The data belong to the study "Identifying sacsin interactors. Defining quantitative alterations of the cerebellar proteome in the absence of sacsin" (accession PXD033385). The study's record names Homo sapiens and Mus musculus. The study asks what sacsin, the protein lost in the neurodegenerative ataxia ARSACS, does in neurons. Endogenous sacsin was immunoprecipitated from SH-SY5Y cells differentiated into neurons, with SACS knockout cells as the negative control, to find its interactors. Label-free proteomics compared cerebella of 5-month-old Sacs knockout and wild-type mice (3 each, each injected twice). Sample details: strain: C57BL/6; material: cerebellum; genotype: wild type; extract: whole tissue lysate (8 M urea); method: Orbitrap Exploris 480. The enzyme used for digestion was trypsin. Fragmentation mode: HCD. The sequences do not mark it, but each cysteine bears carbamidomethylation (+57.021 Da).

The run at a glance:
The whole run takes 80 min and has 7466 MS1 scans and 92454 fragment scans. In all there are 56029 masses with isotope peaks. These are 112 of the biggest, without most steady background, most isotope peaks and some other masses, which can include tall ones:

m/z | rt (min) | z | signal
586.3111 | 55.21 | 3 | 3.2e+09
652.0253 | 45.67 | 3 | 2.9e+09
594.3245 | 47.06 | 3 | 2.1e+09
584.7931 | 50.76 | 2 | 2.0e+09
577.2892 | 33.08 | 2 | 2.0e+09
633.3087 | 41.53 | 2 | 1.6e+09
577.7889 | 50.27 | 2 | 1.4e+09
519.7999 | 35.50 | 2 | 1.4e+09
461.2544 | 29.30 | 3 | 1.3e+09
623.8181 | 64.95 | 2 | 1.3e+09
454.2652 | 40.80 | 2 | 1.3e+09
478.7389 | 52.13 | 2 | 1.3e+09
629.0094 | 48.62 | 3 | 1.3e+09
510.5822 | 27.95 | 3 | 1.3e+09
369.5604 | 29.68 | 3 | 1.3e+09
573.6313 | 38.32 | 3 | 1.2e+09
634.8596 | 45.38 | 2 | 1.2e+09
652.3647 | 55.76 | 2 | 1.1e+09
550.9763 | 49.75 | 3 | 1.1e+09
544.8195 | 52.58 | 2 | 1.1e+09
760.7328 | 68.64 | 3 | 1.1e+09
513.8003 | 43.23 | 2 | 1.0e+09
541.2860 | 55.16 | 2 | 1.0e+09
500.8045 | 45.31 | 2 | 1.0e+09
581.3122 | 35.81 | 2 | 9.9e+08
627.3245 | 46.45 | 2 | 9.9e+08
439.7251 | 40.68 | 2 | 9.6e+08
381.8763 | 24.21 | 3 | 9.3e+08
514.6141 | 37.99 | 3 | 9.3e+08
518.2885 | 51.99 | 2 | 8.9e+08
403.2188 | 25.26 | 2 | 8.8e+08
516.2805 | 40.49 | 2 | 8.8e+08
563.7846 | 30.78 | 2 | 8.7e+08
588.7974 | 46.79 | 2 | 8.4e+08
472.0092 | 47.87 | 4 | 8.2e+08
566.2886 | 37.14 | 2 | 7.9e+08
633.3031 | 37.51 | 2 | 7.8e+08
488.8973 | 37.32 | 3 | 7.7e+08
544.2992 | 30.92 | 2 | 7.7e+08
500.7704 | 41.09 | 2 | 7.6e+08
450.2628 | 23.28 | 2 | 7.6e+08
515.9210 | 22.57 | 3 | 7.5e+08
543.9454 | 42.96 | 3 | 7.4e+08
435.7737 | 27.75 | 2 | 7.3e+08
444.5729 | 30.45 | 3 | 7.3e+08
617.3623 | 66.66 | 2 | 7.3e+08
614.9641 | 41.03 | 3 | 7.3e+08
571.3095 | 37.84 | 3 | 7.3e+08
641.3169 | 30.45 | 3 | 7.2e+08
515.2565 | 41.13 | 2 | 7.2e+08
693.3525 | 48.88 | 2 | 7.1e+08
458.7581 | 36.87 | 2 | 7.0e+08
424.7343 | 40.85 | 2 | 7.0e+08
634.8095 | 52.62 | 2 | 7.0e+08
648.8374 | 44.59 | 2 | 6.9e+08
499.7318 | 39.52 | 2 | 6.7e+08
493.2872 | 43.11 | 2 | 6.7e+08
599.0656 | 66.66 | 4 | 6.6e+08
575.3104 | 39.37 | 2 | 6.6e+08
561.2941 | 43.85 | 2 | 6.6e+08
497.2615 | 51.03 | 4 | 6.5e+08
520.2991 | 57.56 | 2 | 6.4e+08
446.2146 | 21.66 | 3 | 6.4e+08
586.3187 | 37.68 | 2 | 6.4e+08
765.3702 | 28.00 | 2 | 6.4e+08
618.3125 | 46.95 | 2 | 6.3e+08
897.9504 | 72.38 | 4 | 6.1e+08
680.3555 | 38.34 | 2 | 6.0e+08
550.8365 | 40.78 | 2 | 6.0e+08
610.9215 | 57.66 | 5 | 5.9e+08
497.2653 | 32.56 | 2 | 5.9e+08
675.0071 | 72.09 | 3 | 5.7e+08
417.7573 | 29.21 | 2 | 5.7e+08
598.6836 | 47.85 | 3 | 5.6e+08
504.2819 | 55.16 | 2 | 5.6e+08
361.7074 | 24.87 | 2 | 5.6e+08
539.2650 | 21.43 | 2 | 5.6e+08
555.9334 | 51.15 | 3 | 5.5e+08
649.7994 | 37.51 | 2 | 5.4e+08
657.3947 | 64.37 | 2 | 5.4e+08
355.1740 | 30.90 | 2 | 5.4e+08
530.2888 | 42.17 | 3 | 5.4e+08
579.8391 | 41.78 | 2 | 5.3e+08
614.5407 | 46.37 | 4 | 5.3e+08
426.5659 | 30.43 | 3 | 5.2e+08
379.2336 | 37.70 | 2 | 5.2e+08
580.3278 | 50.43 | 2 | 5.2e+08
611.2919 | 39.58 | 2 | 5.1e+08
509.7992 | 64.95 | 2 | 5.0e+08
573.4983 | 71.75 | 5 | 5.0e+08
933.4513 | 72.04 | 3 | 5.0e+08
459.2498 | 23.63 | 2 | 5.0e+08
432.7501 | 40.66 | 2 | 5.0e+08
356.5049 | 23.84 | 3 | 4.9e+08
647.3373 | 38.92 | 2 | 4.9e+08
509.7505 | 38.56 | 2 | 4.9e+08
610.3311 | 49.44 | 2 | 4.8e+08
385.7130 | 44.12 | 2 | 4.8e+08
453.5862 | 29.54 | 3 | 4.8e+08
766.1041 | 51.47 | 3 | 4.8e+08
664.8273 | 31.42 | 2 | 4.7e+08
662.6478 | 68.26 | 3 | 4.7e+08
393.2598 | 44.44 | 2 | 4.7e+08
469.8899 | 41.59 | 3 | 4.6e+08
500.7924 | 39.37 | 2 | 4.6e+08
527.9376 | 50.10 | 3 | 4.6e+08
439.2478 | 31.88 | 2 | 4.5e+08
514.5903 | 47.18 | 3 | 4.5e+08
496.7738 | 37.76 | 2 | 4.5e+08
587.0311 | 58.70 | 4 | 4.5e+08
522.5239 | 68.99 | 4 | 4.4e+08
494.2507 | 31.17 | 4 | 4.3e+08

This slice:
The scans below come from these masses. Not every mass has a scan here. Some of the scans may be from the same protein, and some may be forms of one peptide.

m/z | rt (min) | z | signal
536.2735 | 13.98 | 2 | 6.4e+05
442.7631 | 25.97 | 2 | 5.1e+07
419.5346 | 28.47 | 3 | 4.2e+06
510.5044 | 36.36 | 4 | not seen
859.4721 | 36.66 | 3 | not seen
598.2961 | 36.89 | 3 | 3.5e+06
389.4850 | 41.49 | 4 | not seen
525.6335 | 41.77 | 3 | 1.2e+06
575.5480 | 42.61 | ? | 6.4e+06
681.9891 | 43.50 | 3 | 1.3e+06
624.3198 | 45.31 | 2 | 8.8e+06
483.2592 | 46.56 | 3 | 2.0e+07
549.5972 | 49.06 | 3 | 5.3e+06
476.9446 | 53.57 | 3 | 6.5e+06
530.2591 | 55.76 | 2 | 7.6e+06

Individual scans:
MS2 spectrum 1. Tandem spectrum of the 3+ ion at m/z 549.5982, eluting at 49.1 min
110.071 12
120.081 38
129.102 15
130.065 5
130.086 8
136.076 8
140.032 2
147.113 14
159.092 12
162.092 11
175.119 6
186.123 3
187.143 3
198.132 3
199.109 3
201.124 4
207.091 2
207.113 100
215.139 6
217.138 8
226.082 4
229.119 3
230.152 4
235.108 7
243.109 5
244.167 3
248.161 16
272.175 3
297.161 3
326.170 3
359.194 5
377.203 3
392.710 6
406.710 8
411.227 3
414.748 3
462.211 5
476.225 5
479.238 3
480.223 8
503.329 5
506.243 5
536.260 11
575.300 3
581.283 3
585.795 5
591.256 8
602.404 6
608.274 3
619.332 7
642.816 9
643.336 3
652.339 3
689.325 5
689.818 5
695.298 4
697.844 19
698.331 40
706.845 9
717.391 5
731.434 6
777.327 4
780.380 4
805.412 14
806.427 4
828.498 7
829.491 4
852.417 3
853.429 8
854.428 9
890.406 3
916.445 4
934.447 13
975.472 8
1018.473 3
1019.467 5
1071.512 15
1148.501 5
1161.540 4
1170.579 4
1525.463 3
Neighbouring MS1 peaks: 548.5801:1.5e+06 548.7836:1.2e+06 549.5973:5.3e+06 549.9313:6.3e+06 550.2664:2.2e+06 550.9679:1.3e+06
Ions assigned: y1 = 147.11; y2 = 248.16; y3 = 377.20; y4 = 506.24; y5 = 619.33; y6 = 805.41; y7 = 934.45; y8 = 1071.51; y8^2+ = 536.26; y9 = 1170.58; y9^2+ = 585.80; y10^2+ = 642.82; y11^2+ = 706.85; y12^2+ = 780.38; b2 = 235.11; y1-H2O = 129.10; y1-NH3 = 130.09; y2-H2O = 230.15; y3-H2O = 359.19; y7-H2O = 916.45; y11-H2O^2+ = 697.84; y11-NH3^2+ = 698.33; a2 = 207.11; int QN = 243.11; int QNVH = 479.24; int NVHE = 480.22; immonium H = 110.07; immonium F = 120.08; immonium W = 159.09
Peptide: SFQNVHEWLEETK
Match confidence: near certain
Source protein: Ras-related protein Rab-39B (Rab39b, Q8BHC1)

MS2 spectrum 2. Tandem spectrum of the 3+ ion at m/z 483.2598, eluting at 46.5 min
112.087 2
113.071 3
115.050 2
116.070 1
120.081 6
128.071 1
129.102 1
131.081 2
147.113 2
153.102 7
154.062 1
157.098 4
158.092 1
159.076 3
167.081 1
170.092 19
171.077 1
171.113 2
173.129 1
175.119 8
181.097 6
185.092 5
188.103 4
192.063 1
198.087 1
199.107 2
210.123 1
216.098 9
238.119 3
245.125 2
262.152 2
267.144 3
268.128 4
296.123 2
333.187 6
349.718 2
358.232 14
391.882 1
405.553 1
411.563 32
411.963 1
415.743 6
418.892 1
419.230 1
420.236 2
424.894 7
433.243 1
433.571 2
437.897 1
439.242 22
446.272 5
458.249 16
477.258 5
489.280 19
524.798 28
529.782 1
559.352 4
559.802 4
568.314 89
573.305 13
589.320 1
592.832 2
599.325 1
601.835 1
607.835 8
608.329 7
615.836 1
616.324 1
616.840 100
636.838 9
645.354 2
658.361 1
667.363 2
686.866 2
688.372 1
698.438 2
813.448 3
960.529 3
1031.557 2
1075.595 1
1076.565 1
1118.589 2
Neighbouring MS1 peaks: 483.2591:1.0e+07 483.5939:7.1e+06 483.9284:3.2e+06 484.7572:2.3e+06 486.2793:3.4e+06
Ions assigned: y1 = 175.12; y2 = 262.15; y3 = 333.19; y4 = 446.27; y5 = 559.35; y6^2+ = 358.23; y7^2+ = 415.74; y8^2+ = 489.28; y9^2+ = 524.80; y10^2+ = 568.31; y11^2+ = 616.84; y11^3+ = 411.56; y12^2+ = 667.36; b2 = 115.05; b3 = 216.10; y1-NH3 = 158.09; y2-NH3 = 245.13; y6-NH3^2+ = 349.72; y8-NH3 = 960.53; y9-NH3 = 1031.56; y10-NH3 = 1118.59; y10-NH3^2+ = 559.80; y11-H2O^2+ = 607.84; y11-NH3^2+ = 608.33; y12-H2O^2+ = 658.36; y13-H2O^2+ = 686.87; b3-H2O = 198.09; a3 = 188.10; p-H2O^3+ = 477.26; int GT-CO = 131.08; int PS-CO = 157.10; int GT = 159.08; int PS-H2O = 167.08; int TP-CO = 171.11; int TP-H2O = 181.10; int PS = 185.09; int TP = 199.11; immonium R-NH3 = 112.09; immonium F = 120.08
Peptide: GGTPSAFDRILASR
Match confidence: near certain
Source protein: ATP-dependent 6-phosphofructokinase, platelet type (Pfkp, Q9WUA3)

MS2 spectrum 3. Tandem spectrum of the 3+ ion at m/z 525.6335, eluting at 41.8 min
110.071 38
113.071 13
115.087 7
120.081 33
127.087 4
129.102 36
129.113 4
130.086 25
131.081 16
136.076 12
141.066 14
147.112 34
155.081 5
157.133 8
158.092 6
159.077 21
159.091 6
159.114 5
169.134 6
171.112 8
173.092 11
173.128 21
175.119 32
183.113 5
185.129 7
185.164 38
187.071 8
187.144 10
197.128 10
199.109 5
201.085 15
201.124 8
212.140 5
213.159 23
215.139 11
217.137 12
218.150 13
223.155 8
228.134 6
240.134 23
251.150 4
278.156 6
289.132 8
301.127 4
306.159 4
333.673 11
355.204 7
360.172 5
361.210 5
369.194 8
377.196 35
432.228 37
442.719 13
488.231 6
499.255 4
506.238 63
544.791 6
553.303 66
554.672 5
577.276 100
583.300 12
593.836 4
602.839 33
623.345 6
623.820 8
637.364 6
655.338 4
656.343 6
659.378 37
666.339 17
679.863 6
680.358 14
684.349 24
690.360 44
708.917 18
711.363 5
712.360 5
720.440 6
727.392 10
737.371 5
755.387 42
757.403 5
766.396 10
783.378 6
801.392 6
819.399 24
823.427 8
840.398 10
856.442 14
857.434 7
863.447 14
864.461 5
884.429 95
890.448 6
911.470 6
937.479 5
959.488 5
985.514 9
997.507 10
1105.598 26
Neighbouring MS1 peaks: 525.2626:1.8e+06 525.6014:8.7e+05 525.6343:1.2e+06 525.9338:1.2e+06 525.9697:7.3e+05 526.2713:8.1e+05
Ions assigned: y1 = 147.11; y2 = 218.15; y10 = 1105.60; y10^2+ = 553.30; y11^2+ = 602.84; y12^2+ = 659.38; y13^2+ = 708.92; b2 = 159.08; y1-H2O = 129.10; y1-NH3 = 130.09; y2-NH3 = 201.12; y5-NH3 = 488.23; y10-NH3^2+ = 544.79; y11-H2O^2+ = 593.84; b2-H2O = 141.07; b3-H2O = 240.13; a2 = 131.08; immonium F = 120.08; immonium R = 129.11
Peptide: GTVIVPFRTVEGTAK
Match confidence: very likely
Source protein: Sodium/calcium exchanger 3 (Slc8a3, S4R2P9)
Likely also present: TPRPMTAELAEAMR, charge 3, m/z 525.26; its peaks: y1 = 175.12; b2 = 199.11; y2 = 306.16; y3 = 377.20; y4 = 506.24; y5 = 577.28; b5 = 583.30; b6 = 684.35; y6 = 690.36; b7 = 755.39; y7 = 819.40; b8 = 884.43; b9 = 997.51

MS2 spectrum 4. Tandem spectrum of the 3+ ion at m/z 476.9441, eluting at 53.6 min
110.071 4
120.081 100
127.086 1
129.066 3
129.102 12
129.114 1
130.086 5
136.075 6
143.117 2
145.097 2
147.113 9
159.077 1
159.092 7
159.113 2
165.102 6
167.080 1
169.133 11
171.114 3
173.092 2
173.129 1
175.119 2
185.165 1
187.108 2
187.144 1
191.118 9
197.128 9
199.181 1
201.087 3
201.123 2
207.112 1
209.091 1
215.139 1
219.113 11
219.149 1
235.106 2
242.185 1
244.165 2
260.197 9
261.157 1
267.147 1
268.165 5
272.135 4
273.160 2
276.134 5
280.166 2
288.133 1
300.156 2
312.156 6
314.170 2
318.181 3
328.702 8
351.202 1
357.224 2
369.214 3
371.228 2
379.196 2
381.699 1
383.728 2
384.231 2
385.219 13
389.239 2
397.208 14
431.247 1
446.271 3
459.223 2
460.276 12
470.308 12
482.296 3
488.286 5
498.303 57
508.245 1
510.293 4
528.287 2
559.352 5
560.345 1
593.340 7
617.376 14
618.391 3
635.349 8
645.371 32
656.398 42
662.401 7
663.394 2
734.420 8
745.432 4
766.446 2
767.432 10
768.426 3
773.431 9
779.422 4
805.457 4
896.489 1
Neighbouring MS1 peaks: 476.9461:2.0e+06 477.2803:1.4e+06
Ions assigned: y1 = 147.11; y2 = 260.20; y3 = 389.24; y4 = 460.28; y6 = 656.40; y6^2+ = 328.70; b2 = 272.14; b3 = 385.22; b4 = 498.30; b5 = 645.37; b6 = 773.43; y1-H2O = 129.10; y1-NH3 = 130.09; y2-H2O = 242.19; y3-H2O = 371.23; y7-H2O = 766.45; y7-NH3 = 767.43; y7-H2O^2+ = 383.73; a1 = 129.11; a3 = 357.22; a4 = 470.31; a5 = 617.38; a6 = 745.43; int VA-CO = 143.12; int PV-CO = 169.13; int VA = 171.11; int AE-CO = 173.09; int PV = 197.13; int AE = 201.09; int PVA = 268.17; int FQ = 276.13; int VAE = 300.16; int AEL = 314.17; int PVAE = 397.21; int PVAEL = 510.29; immonium F = 120.08
Peptide: RDLLFQPVAELK
Match confidence: near certain
Source protein: ATP-dependent 6-phosphofructokinase, platelet type (Pfkp, Q9WUA3)
Likely also present: FAVFGLGNK, charge 2, m/z 476.77; its peaks: b2 = 219.11; y2 = 261.16; b3 = 318.18; y5 = 488.29; y6 = 635.35; y7 = 734.42; y8 = 805.46

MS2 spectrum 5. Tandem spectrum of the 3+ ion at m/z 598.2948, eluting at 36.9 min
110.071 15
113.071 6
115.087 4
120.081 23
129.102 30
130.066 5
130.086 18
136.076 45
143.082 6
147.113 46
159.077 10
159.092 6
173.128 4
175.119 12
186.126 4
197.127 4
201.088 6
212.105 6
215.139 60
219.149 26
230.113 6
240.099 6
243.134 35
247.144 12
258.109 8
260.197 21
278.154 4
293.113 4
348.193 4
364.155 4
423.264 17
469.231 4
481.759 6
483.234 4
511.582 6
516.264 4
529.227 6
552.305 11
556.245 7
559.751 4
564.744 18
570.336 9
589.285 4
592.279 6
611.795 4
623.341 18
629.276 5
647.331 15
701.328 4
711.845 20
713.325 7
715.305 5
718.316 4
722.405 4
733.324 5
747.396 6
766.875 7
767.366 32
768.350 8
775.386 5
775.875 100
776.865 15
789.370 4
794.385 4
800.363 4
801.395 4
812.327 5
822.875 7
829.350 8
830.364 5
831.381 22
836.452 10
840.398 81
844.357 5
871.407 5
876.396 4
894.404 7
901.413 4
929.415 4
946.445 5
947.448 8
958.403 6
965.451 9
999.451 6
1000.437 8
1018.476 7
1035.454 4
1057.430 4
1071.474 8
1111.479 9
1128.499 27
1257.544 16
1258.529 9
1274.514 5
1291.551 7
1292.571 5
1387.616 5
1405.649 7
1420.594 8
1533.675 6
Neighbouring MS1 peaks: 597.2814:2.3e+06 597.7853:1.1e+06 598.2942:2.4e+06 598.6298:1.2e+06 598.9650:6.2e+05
Ions assigned: y1 = 147.11; y2 = 260.20; y3 = 423.26; y4 = 552.31; y5 = 623.34; y6 = 722.41; y7 = 836.45; y11^2+ = 647.33; y12^2+ = 711.85; y13^2+ = 775.88; y14^2+ = 840.40; b2 = 243.13; b9 = 1071.47; b13 = 1533.68; y1-H2O = 129.10; y1-NH3 = 130.09; y12-NH3 = 1405.65; y13-H2O^2+ = 766.88; y13-NH3^2+ = 767.37; y14-H2O^2+ = 831.38; a2 = 215.14; int EA = 201.09; int EQ-CO = 230.11; int EQ-H2O = 240.10; int EQ = 258.11; int EY = 293.11; immonium Y = 136.08
Peptide: IEQEARDDNVAEYLK
Match confidence: near certain
Source protein: Transmembrane and coiled-coil domains protein 2 (Tmcc2, Q80W04)

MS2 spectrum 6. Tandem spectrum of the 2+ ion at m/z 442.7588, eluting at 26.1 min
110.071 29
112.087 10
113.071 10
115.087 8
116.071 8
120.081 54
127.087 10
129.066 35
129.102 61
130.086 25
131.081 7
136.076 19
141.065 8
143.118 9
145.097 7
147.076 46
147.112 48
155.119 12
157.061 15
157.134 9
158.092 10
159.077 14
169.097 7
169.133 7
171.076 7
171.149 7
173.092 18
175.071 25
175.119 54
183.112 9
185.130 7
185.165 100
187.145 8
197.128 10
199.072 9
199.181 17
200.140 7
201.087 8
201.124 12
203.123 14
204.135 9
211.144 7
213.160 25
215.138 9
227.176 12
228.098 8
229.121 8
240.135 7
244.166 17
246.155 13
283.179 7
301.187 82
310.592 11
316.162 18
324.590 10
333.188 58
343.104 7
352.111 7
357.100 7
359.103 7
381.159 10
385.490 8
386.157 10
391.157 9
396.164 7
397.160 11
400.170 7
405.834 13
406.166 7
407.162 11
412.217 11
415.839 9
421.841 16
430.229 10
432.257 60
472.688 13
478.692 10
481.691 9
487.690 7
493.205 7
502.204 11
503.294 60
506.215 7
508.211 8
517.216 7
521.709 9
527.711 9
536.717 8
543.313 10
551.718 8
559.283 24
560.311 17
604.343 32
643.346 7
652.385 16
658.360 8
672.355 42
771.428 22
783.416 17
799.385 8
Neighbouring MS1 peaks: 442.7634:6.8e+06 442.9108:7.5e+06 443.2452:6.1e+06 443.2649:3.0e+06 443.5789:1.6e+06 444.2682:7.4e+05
Ions assigned: y1 = 147.11; y2 = 204.14; y3 = 301.19; y4 = 430.23; y5 = 543.31; y6 = 672.36; y7 = 771.43; b2 = 213.16; y1-H2O = 129.10; y1-NH3 = 130.09; y4-H2O = 412.22; a2 = 185.17
Peptide: LVEIEPGK
Match confidence: near certain
Source protein: Ras-related protein Rab-39B (Rab39b, Q8BHC1)

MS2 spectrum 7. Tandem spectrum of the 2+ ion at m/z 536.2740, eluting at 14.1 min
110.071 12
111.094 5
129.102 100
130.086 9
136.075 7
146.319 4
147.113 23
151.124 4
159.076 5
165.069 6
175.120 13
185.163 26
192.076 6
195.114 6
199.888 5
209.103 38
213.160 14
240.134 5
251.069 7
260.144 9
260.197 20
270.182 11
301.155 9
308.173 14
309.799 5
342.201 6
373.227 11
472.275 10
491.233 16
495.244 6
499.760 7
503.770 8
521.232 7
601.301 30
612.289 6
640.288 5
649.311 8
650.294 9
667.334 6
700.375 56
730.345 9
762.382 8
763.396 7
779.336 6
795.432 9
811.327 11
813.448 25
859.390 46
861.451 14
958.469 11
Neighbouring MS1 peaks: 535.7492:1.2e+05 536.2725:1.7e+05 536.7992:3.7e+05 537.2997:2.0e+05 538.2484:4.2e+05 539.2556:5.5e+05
Ions assigned: y1 = 175.12; y5 = 601.30; y5^2+ = 301.16; y6 = 730.35; y7 = 859.39; y8 = 958.47; b2 = 213.16; b3 = 342.20; a2 = 185.16
Peptide: IVEEPQSNR
Match confidence: very likely
Source protein: Serine/threonine-protein kinase OSR1 (Oxsr1, Q6P9R2)

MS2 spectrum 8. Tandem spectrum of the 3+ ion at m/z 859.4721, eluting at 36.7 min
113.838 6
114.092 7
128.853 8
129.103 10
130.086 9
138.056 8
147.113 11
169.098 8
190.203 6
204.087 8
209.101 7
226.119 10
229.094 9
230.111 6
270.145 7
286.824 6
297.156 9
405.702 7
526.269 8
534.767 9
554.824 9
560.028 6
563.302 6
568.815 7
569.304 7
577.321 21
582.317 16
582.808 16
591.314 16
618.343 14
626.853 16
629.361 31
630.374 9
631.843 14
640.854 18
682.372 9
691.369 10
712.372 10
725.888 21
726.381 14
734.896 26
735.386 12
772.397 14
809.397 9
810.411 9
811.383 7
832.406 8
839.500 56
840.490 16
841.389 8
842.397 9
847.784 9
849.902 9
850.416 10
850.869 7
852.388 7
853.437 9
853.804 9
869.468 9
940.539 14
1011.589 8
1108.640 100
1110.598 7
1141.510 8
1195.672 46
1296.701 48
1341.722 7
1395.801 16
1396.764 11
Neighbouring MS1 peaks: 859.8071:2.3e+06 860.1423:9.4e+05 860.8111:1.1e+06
Ions assigned: y1 = 147.11; y7 = 629.36; y9 = 839.50; y10 = 940.54; y11 = 1011.59; y12 = 1108.64; y12^2+ = 554.82; y13 = 1195.67; y14 = 1296.70; y15 = 1395.80; b2 = 230.11; b6 = 772.40; b9^2+ = 534.77; b10^2+ = 591.31; b11^2+ = 640.85; b12^2+ = 691.37; b13^2+ = 734.90; b16^2+ = 869.47; y1-H2O = 129.10; y1-NH3 = 130.09; b9-NH3^2+ = 526.27; b10-H2O^2+ = 582.32; b10-NH3^2+ = 582.81; b11-H2O^2+ = 631.84; b12-H2O^2+ = 682.37; b13-H2O^2+ = 725.89; b13-NH3^2+ = 726.38; b15-NH3^2+ = 810.41; p-NH3^3+ = 853.80; int PA = 169.10; int PQ = 226.12; int PAT = 270.15; int PQA = 297.16
Peptide: QTEREKPQALVTSPATPLPAGSGIK
Match confidence: near certain
Source protein: Craniofacial development protein 1 (Cfdp1, O88271)

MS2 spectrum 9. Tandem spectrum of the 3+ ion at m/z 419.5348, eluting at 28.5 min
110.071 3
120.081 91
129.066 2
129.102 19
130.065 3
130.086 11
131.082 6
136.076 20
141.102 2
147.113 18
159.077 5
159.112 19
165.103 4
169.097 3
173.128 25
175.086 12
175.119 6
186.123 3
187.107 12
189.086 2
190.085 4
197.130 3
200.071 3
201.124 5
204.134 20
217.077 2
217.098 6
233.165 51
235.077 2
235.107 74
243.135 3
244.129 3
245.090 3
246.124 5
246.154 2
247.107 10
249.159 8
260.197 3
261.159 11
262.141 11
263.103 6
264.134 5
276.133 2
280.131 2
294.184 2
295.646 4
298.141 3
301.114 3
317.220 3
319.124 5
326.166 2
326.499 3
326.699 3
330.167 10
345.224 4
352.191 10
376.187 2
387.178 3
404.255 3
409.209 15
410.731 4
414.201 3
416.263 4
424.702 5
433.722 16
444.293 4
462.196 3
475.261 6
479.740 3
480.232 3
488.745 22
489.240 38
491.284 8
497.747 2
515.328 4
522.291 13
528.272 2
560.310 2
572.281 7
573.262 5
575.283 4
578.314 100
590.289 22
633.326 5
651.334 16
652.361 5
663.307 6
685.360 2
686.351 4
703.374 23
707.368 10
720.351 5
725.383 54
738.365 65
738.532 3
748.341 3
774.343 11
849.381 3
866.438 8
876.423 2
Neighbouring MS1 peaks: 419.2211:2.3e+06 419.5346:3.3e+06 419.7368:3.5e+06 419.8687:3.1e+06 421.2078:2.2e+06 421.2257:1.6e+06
Ions assigned: y1 = 147.11; y2 = 204.13; y4 = 475.26; y5 = 590.29; y5^2+ = 295.65; y6 = 703.37; y6^2+ = 352.19; y7 = 866.44; y7^2+ = 433.72; y8^2+ = 497.75; b2 = 263.10; y1-H2O = 129.10; y1-NH3 = 130.09; y2-H2O = 186.12; y2-NH3 = 187.11; y5-H2O = 572.28; y5-NH3 = 573.26; y6-H2O = 685.36; y6-NH3 = 686.35; y8-H2O^2+ = 488.75; y8-NH3^2+ = 489.24; b2-H2O = 245.09; a2 = 235.11; immonium F = 120.08; immonium Y = 136.08
Peptide: DFQYIDRDGK
Match confidence: near certain
Source protein: Epsin-2 (Epn2, Q8CHU3) (or a close relative)
Likely also present: LFSSSGLK, charge 2, m/z 419.74; its peaks: y2 = 260.20; b2 = 261.16; y3 = 317.22; y5 = 491.28; y6 = 578.31; y7 = 725.38

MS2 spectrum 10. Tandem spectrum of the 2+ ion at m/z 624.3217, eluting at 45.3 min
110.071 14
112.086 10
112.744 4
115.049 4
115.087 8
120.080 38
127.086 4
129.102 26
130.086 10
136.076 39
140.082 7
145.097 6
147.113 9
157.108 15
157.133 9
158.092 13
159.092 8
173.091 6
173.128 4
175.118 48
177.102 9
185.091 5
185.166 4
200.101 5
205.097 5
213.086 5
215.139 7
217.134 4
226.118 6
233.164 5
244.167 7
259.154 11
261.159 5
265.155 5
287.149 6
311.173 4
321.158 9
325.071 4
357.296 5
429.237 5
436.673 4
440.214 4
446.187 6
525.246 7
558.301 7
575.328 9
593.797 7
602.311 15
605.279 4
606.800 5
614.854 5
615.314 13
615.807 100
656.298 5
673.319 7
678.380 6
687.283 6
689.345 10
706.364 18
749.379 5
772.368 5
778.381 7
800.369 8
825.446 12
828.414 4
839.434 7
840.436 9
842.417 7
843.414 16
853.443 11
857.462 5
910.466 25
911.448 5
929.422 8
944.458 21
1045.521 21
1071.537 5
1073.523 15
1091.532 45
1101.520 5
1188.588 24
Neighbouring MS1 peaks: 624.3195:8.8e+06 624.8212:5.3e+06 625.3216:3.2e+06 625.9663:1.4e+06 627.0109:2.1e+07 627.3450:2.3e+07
Ions assigned: y1 = 175.12; y5 = 673.32; y6 = 772.37; y7 = 843.41; y8 = 944.46; y9 = 1091.53; b5 = 575.33; b6 = 706.36; b7 = 853.44; b8 = 910.47; b9 = 1073.52; y1-H2O = 157.11; y1-NH3 = 158.09; y2-NH3 = 321.16; y4-NH3 = 525.25; y5-NH3 = 656.30; b2-NH3 = 287.15; b5-NH3 = 558.30; b6-NH3 = 689.35; a7 = 825.45; a9 = 1045.52; p-H2O^2+ = 615.31; p-NH3^2+ = 615.81; int TA-CO = 145.10; int TA = 173.09; int FG-CO = 177.10; int FG = 205.10; immonium R-NH3 = 112.09; immonium F = 120.08; immonium Y = 136.08
Peptide: RFTAVMFGYR
Match confidence: near certain
Source protein: Phospholipase ABHD3 (Abhd3, Q91ZH7)

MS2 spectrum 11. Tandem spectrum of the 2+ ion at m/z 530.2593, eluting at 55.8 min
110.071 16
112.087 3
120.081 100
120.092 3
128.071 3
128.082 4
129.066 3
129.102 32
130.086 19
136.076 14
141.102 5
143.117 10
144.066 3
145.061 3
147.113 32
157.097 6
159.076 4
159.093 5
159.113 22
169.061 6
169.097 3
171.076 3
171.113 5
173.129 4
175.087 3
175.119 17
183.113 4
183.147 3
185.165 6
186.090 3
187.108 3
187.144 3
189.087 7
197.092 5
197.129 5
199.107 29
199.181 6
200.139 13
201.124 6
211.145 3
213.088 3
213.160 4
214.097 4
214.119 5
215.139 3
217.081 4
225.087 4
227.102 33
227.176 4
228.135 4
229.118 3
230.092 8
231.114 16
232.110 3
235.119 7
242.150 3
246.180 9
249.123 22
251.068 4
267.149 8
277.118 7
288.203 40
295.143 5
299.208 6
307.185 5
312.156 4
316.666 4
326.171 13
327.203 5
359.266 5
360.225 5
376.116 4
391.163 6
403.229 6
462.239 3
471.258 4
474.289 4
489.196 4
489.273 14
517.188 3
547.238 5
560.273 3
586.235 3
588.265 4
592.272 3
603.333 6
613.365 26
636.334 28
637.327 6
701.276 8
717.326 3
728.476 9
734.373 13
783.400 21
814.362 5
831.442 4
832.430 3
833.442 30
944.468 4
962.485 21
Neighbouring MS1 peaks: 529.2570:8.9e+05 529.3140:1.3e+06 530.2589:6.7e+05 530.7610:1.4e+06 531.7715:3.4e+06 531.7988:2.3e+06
Ions assigned: y1 = 147.11; y2 = 246.18; y3 = 360.23; y4 = 489.27; y5 = 636.33; y6 = 783.40; b2 = 277.12; y1-H2O = 129.10; y1-NH3 = 130.09; y4-H2O = 471.26; a2 = 249.12; int FEN = 391.16; immonium F = 120.08
Peptide: EFFFENVK
Match confidence: near certain
Source protein: Inositol polyphosphate 5-phosphatase OCRL (Ocrl, Q6NVF0)

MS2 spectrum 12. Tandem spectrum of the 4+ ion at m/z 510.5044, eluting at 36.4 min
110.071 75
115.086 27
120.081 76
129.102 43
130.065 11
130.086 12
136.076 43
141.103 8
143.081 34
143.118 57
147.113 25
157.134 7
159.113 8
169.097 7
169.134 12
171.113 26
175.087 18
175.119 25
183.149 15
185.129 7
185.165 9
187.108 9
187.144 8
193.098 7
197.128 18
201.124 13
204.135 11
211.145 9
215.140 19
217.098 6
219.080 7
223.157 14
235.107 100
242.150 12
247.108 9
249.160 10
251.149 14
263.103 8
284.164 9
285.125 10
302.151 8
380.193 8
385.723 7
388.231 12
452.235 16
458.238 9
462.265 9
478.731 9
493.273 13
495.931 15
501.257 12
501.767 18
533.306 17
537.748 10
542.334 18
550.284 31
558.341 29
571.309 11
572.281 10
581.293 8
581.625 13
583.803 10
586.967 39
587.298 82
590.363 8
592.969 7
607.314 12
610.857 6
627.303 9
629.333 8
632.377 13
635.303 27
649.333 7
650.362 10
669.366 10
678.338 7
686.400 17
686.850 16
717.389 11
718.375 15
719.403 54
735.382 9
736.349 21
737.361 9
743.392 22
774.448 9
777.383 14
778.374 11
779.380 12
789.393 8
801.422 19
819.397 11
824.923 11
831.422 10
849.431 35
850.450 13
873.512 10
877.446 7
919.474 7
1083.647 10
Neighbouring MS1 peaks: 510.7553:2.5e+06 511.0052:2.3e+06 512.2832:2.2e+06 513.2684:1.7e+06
Against scan 9, this peptide measures about 782.41 Da heavier. Recurring here: that scan's b2. Shifted by that mass, divided by the ion's charge: that scan's y5^2+ to 686.85 (y12^2+ here), y6^2+ to 743.39 (y13^2+ here), y7^2+ to 824.92 (y14^2+ here).
Ions assigned: y1 = 175.12; y3 = 388.23; y5 = 558.34; y6 = 686.40; y7 = 801.42; y11^2+ = 629.33; y12^2+ = 686.85; y12^3+ = 458.24; y13^2+ = 743.39; y13^3+ = 495.93; y14^2+ = 824.92; y14^3+ = 550.28; y15^3+ = 592.97; b2 = 263.10; y6-NH3 = 669.37; y12-NH3^2+ = 678.34; a2 = 235.11; immonium F = 120.08; immonium Y = 136.08
Peptide: DFQYIDRDGKDQGINVR
Match confidence: near certain
Source protein: Epsin-2 (Epn2, Q8CHU3)
Likely also present: HLEINPDHPIVETLRQK, charge 4, m/z 510.53; its peaks: y1 = 147.11; b2 = 251.15; b3 = 380.19; b4 = 493.27; y6 = 774.45; b7 = 819.40; y7 = 873.51; y9 = 1083.65

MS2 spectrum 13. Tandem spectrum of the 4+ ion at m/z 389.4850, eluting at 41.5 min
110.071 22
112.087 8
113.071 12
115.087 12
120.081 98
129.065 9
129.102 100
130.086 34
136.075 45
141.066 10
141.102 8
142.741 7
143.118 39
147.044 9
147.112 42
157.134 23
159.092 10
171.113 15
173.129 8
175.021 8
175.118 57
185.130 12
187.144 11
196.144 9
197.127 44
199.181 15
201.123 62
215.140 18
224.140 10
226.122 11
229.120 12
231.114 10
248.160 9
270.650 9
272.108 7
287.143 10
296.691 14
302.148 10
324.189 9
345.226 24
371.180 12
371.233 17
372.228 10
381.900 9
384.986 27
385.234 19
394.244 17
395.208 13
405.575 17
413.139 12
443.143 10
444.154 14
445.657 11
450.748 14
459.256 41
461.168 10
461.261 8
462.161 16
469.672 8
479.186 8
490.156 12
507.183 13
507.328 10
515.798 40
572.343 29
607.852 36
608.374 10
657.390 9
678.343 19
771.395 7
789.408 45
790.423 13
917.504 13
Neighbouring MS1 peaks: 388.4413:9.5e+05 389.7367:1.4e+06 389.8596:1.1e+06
Ions assigned: y1 = 147.11; y6 = 789.41; y6^2+ = 395.21; y7 = 917.50; y7^2+ = 459.26; y8^2+ = 515.80; y9^2+ = 572.34; y9^3+ = 381.90; y10^2+ = 607.85; y10^3+ = 405.58; y11^2+ = 657.39; y1-H2O = 129.10; y1-NH3 = 130.09; y6-H2O = 771.40; y7-NH3^2+ = 450.75; b2-H2O = 224.14; b3-NH3 = 324.19; b4-H2O = 394.24; b5-H2O = 507.33; p-H2O^4+ = 384.99; p-NH3^4+ = 385.23; immonium R-NH3 = 112.09
Peptide: QLVALLKDEERLK
Match confidence: near certain
Source protein: Epsin-2 (Epn2, Q8CHU3)

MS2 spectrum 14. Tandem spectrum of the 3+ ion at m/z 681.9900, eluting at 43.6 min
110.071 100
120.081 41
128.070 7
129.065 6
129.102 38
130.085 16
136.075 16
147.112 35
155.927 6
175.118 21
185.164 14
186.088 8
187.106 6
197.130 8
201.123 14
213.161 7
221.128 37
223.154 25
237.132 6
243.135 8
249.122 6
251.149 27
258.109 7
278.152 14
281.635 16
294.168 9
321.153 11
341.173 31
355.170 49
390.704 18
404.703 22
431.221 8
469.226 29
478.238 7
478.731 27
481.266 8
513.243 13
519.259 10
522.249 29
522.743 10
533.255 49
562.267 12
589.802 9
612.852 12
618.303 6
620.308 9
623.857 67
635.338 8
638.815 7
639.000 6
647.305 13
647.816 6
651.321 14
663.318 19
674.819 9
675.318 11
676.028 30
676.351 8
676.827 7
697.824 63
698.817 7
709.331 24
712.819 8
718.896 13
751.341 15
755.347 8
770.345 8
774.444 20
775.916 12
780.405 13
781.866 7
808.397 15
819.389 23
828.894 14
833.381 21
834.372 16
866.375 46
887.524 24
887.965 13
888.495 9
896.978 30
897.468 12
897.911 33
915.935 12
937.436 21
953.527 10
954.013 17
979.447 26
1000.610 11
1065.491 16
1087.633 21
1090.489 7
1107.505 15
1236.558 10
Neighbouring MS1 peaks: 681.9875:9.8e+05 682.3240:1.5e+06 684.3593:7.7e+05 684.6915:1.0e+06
Ions assigned: y1 = 147.11; y2 = 278.15; y5 = 620.31; y6 = 751.34; y7 = 866.38; y8 = 979.45; y9 = 1107.51; y10 = 1236.56; b2 = 294.17; b3 = 431.22; b4 = 562.27; b4^2+ = 281.64; b5 = 709.33; b5^2+ = 355.17; b6 = 808.40; b6^2+ = 404.70; b7 = 937.44; b7^2+ = 469.23; b8 = 1065.49; b8^2+ = 533.26; b9^2+ = 589.80; b10^2+ = 647.31; b11^2+ = 712.82; b12^2+ = 770.35; b13^2+ = 834.37; y1-H2O = 129.10; y1-NH3 = 130.09; y9-NH3 = 1090.49; a6 = 780.41; immonium H = 110.07; immonium F = 120.08
Peptide: HRHMFVEQIDMDQVMK
Match confidence: near certain
Source protein: Phospholipase ABHD3 (Abhd3, Q91ZH7)

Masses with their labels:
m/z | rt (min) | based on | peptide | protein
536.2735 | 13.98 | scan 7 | IVEEPQSNR | Oxsr1
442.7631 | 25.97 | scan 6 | LVEIEPGK | Rab39b
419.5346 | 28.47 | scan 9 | DFQYIDRDGK | Epn2 (or a close relative)
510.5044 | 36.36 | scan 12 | DFQYIDRDGKDQGINVR | Epn2
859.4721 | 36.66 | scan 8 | QTEREKPQALVTSPATPLPAGSGIK | Cfdp1
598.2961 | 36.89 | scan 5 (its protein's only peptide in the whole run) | IEQEARDDNVAEYLK | Tmcc2 (rests on one peptide)
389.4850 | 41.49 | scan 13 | QLVALLKDEERLK | Epn2
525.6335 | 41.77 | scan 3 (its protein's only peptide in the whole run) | GTVIVPFRTVEGTAK | Slc8a3 (rests on one peptide)
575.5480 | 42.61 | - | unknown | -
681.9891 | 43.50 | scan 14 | HRHMFVEQIDMDQVMK | Abhd3
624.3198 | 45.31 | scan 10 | RFTAVMFGYR | Abhd3
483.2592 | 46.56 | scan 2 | GGTPSAFDRILASR | Pfkp
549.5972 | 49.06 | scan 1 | SFQNVHEWLEETK | Rab39b
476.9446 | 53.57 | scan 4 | RDLLFQPVAELK | Pfkp
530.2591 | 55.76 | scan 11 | EFFFENVK | Ocrl

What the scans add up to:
- Scans 1 and 6: 2 peptides of Ras-related protein Rab-39B (Rab39b, Q8BHC1). These scans cover residues 49-56 and 96-108 of its 213 residues.
- Scans 2 and 4: 2 peptides of ATP-dependent 6-phosphofructokinase, platelet type (Pfkp, Q9WUA3). These scans cover residues 310-323 and 724-735 of its 784 residues.
- Scans 9, 12 and 13: 3 peptides of Epsin-2 (Epn2, Q8CHU3). These scans cover residues 108-124 and 129-141 of its 595 residues. 1 of the peptides could also come from a close relative.
- Scans 10 and 14: 2 peptides of Phospholipase ABHD3 (Abhd3, Q91ZH7). These scans cover residues 282-297 and 307-316 of its 411 residues.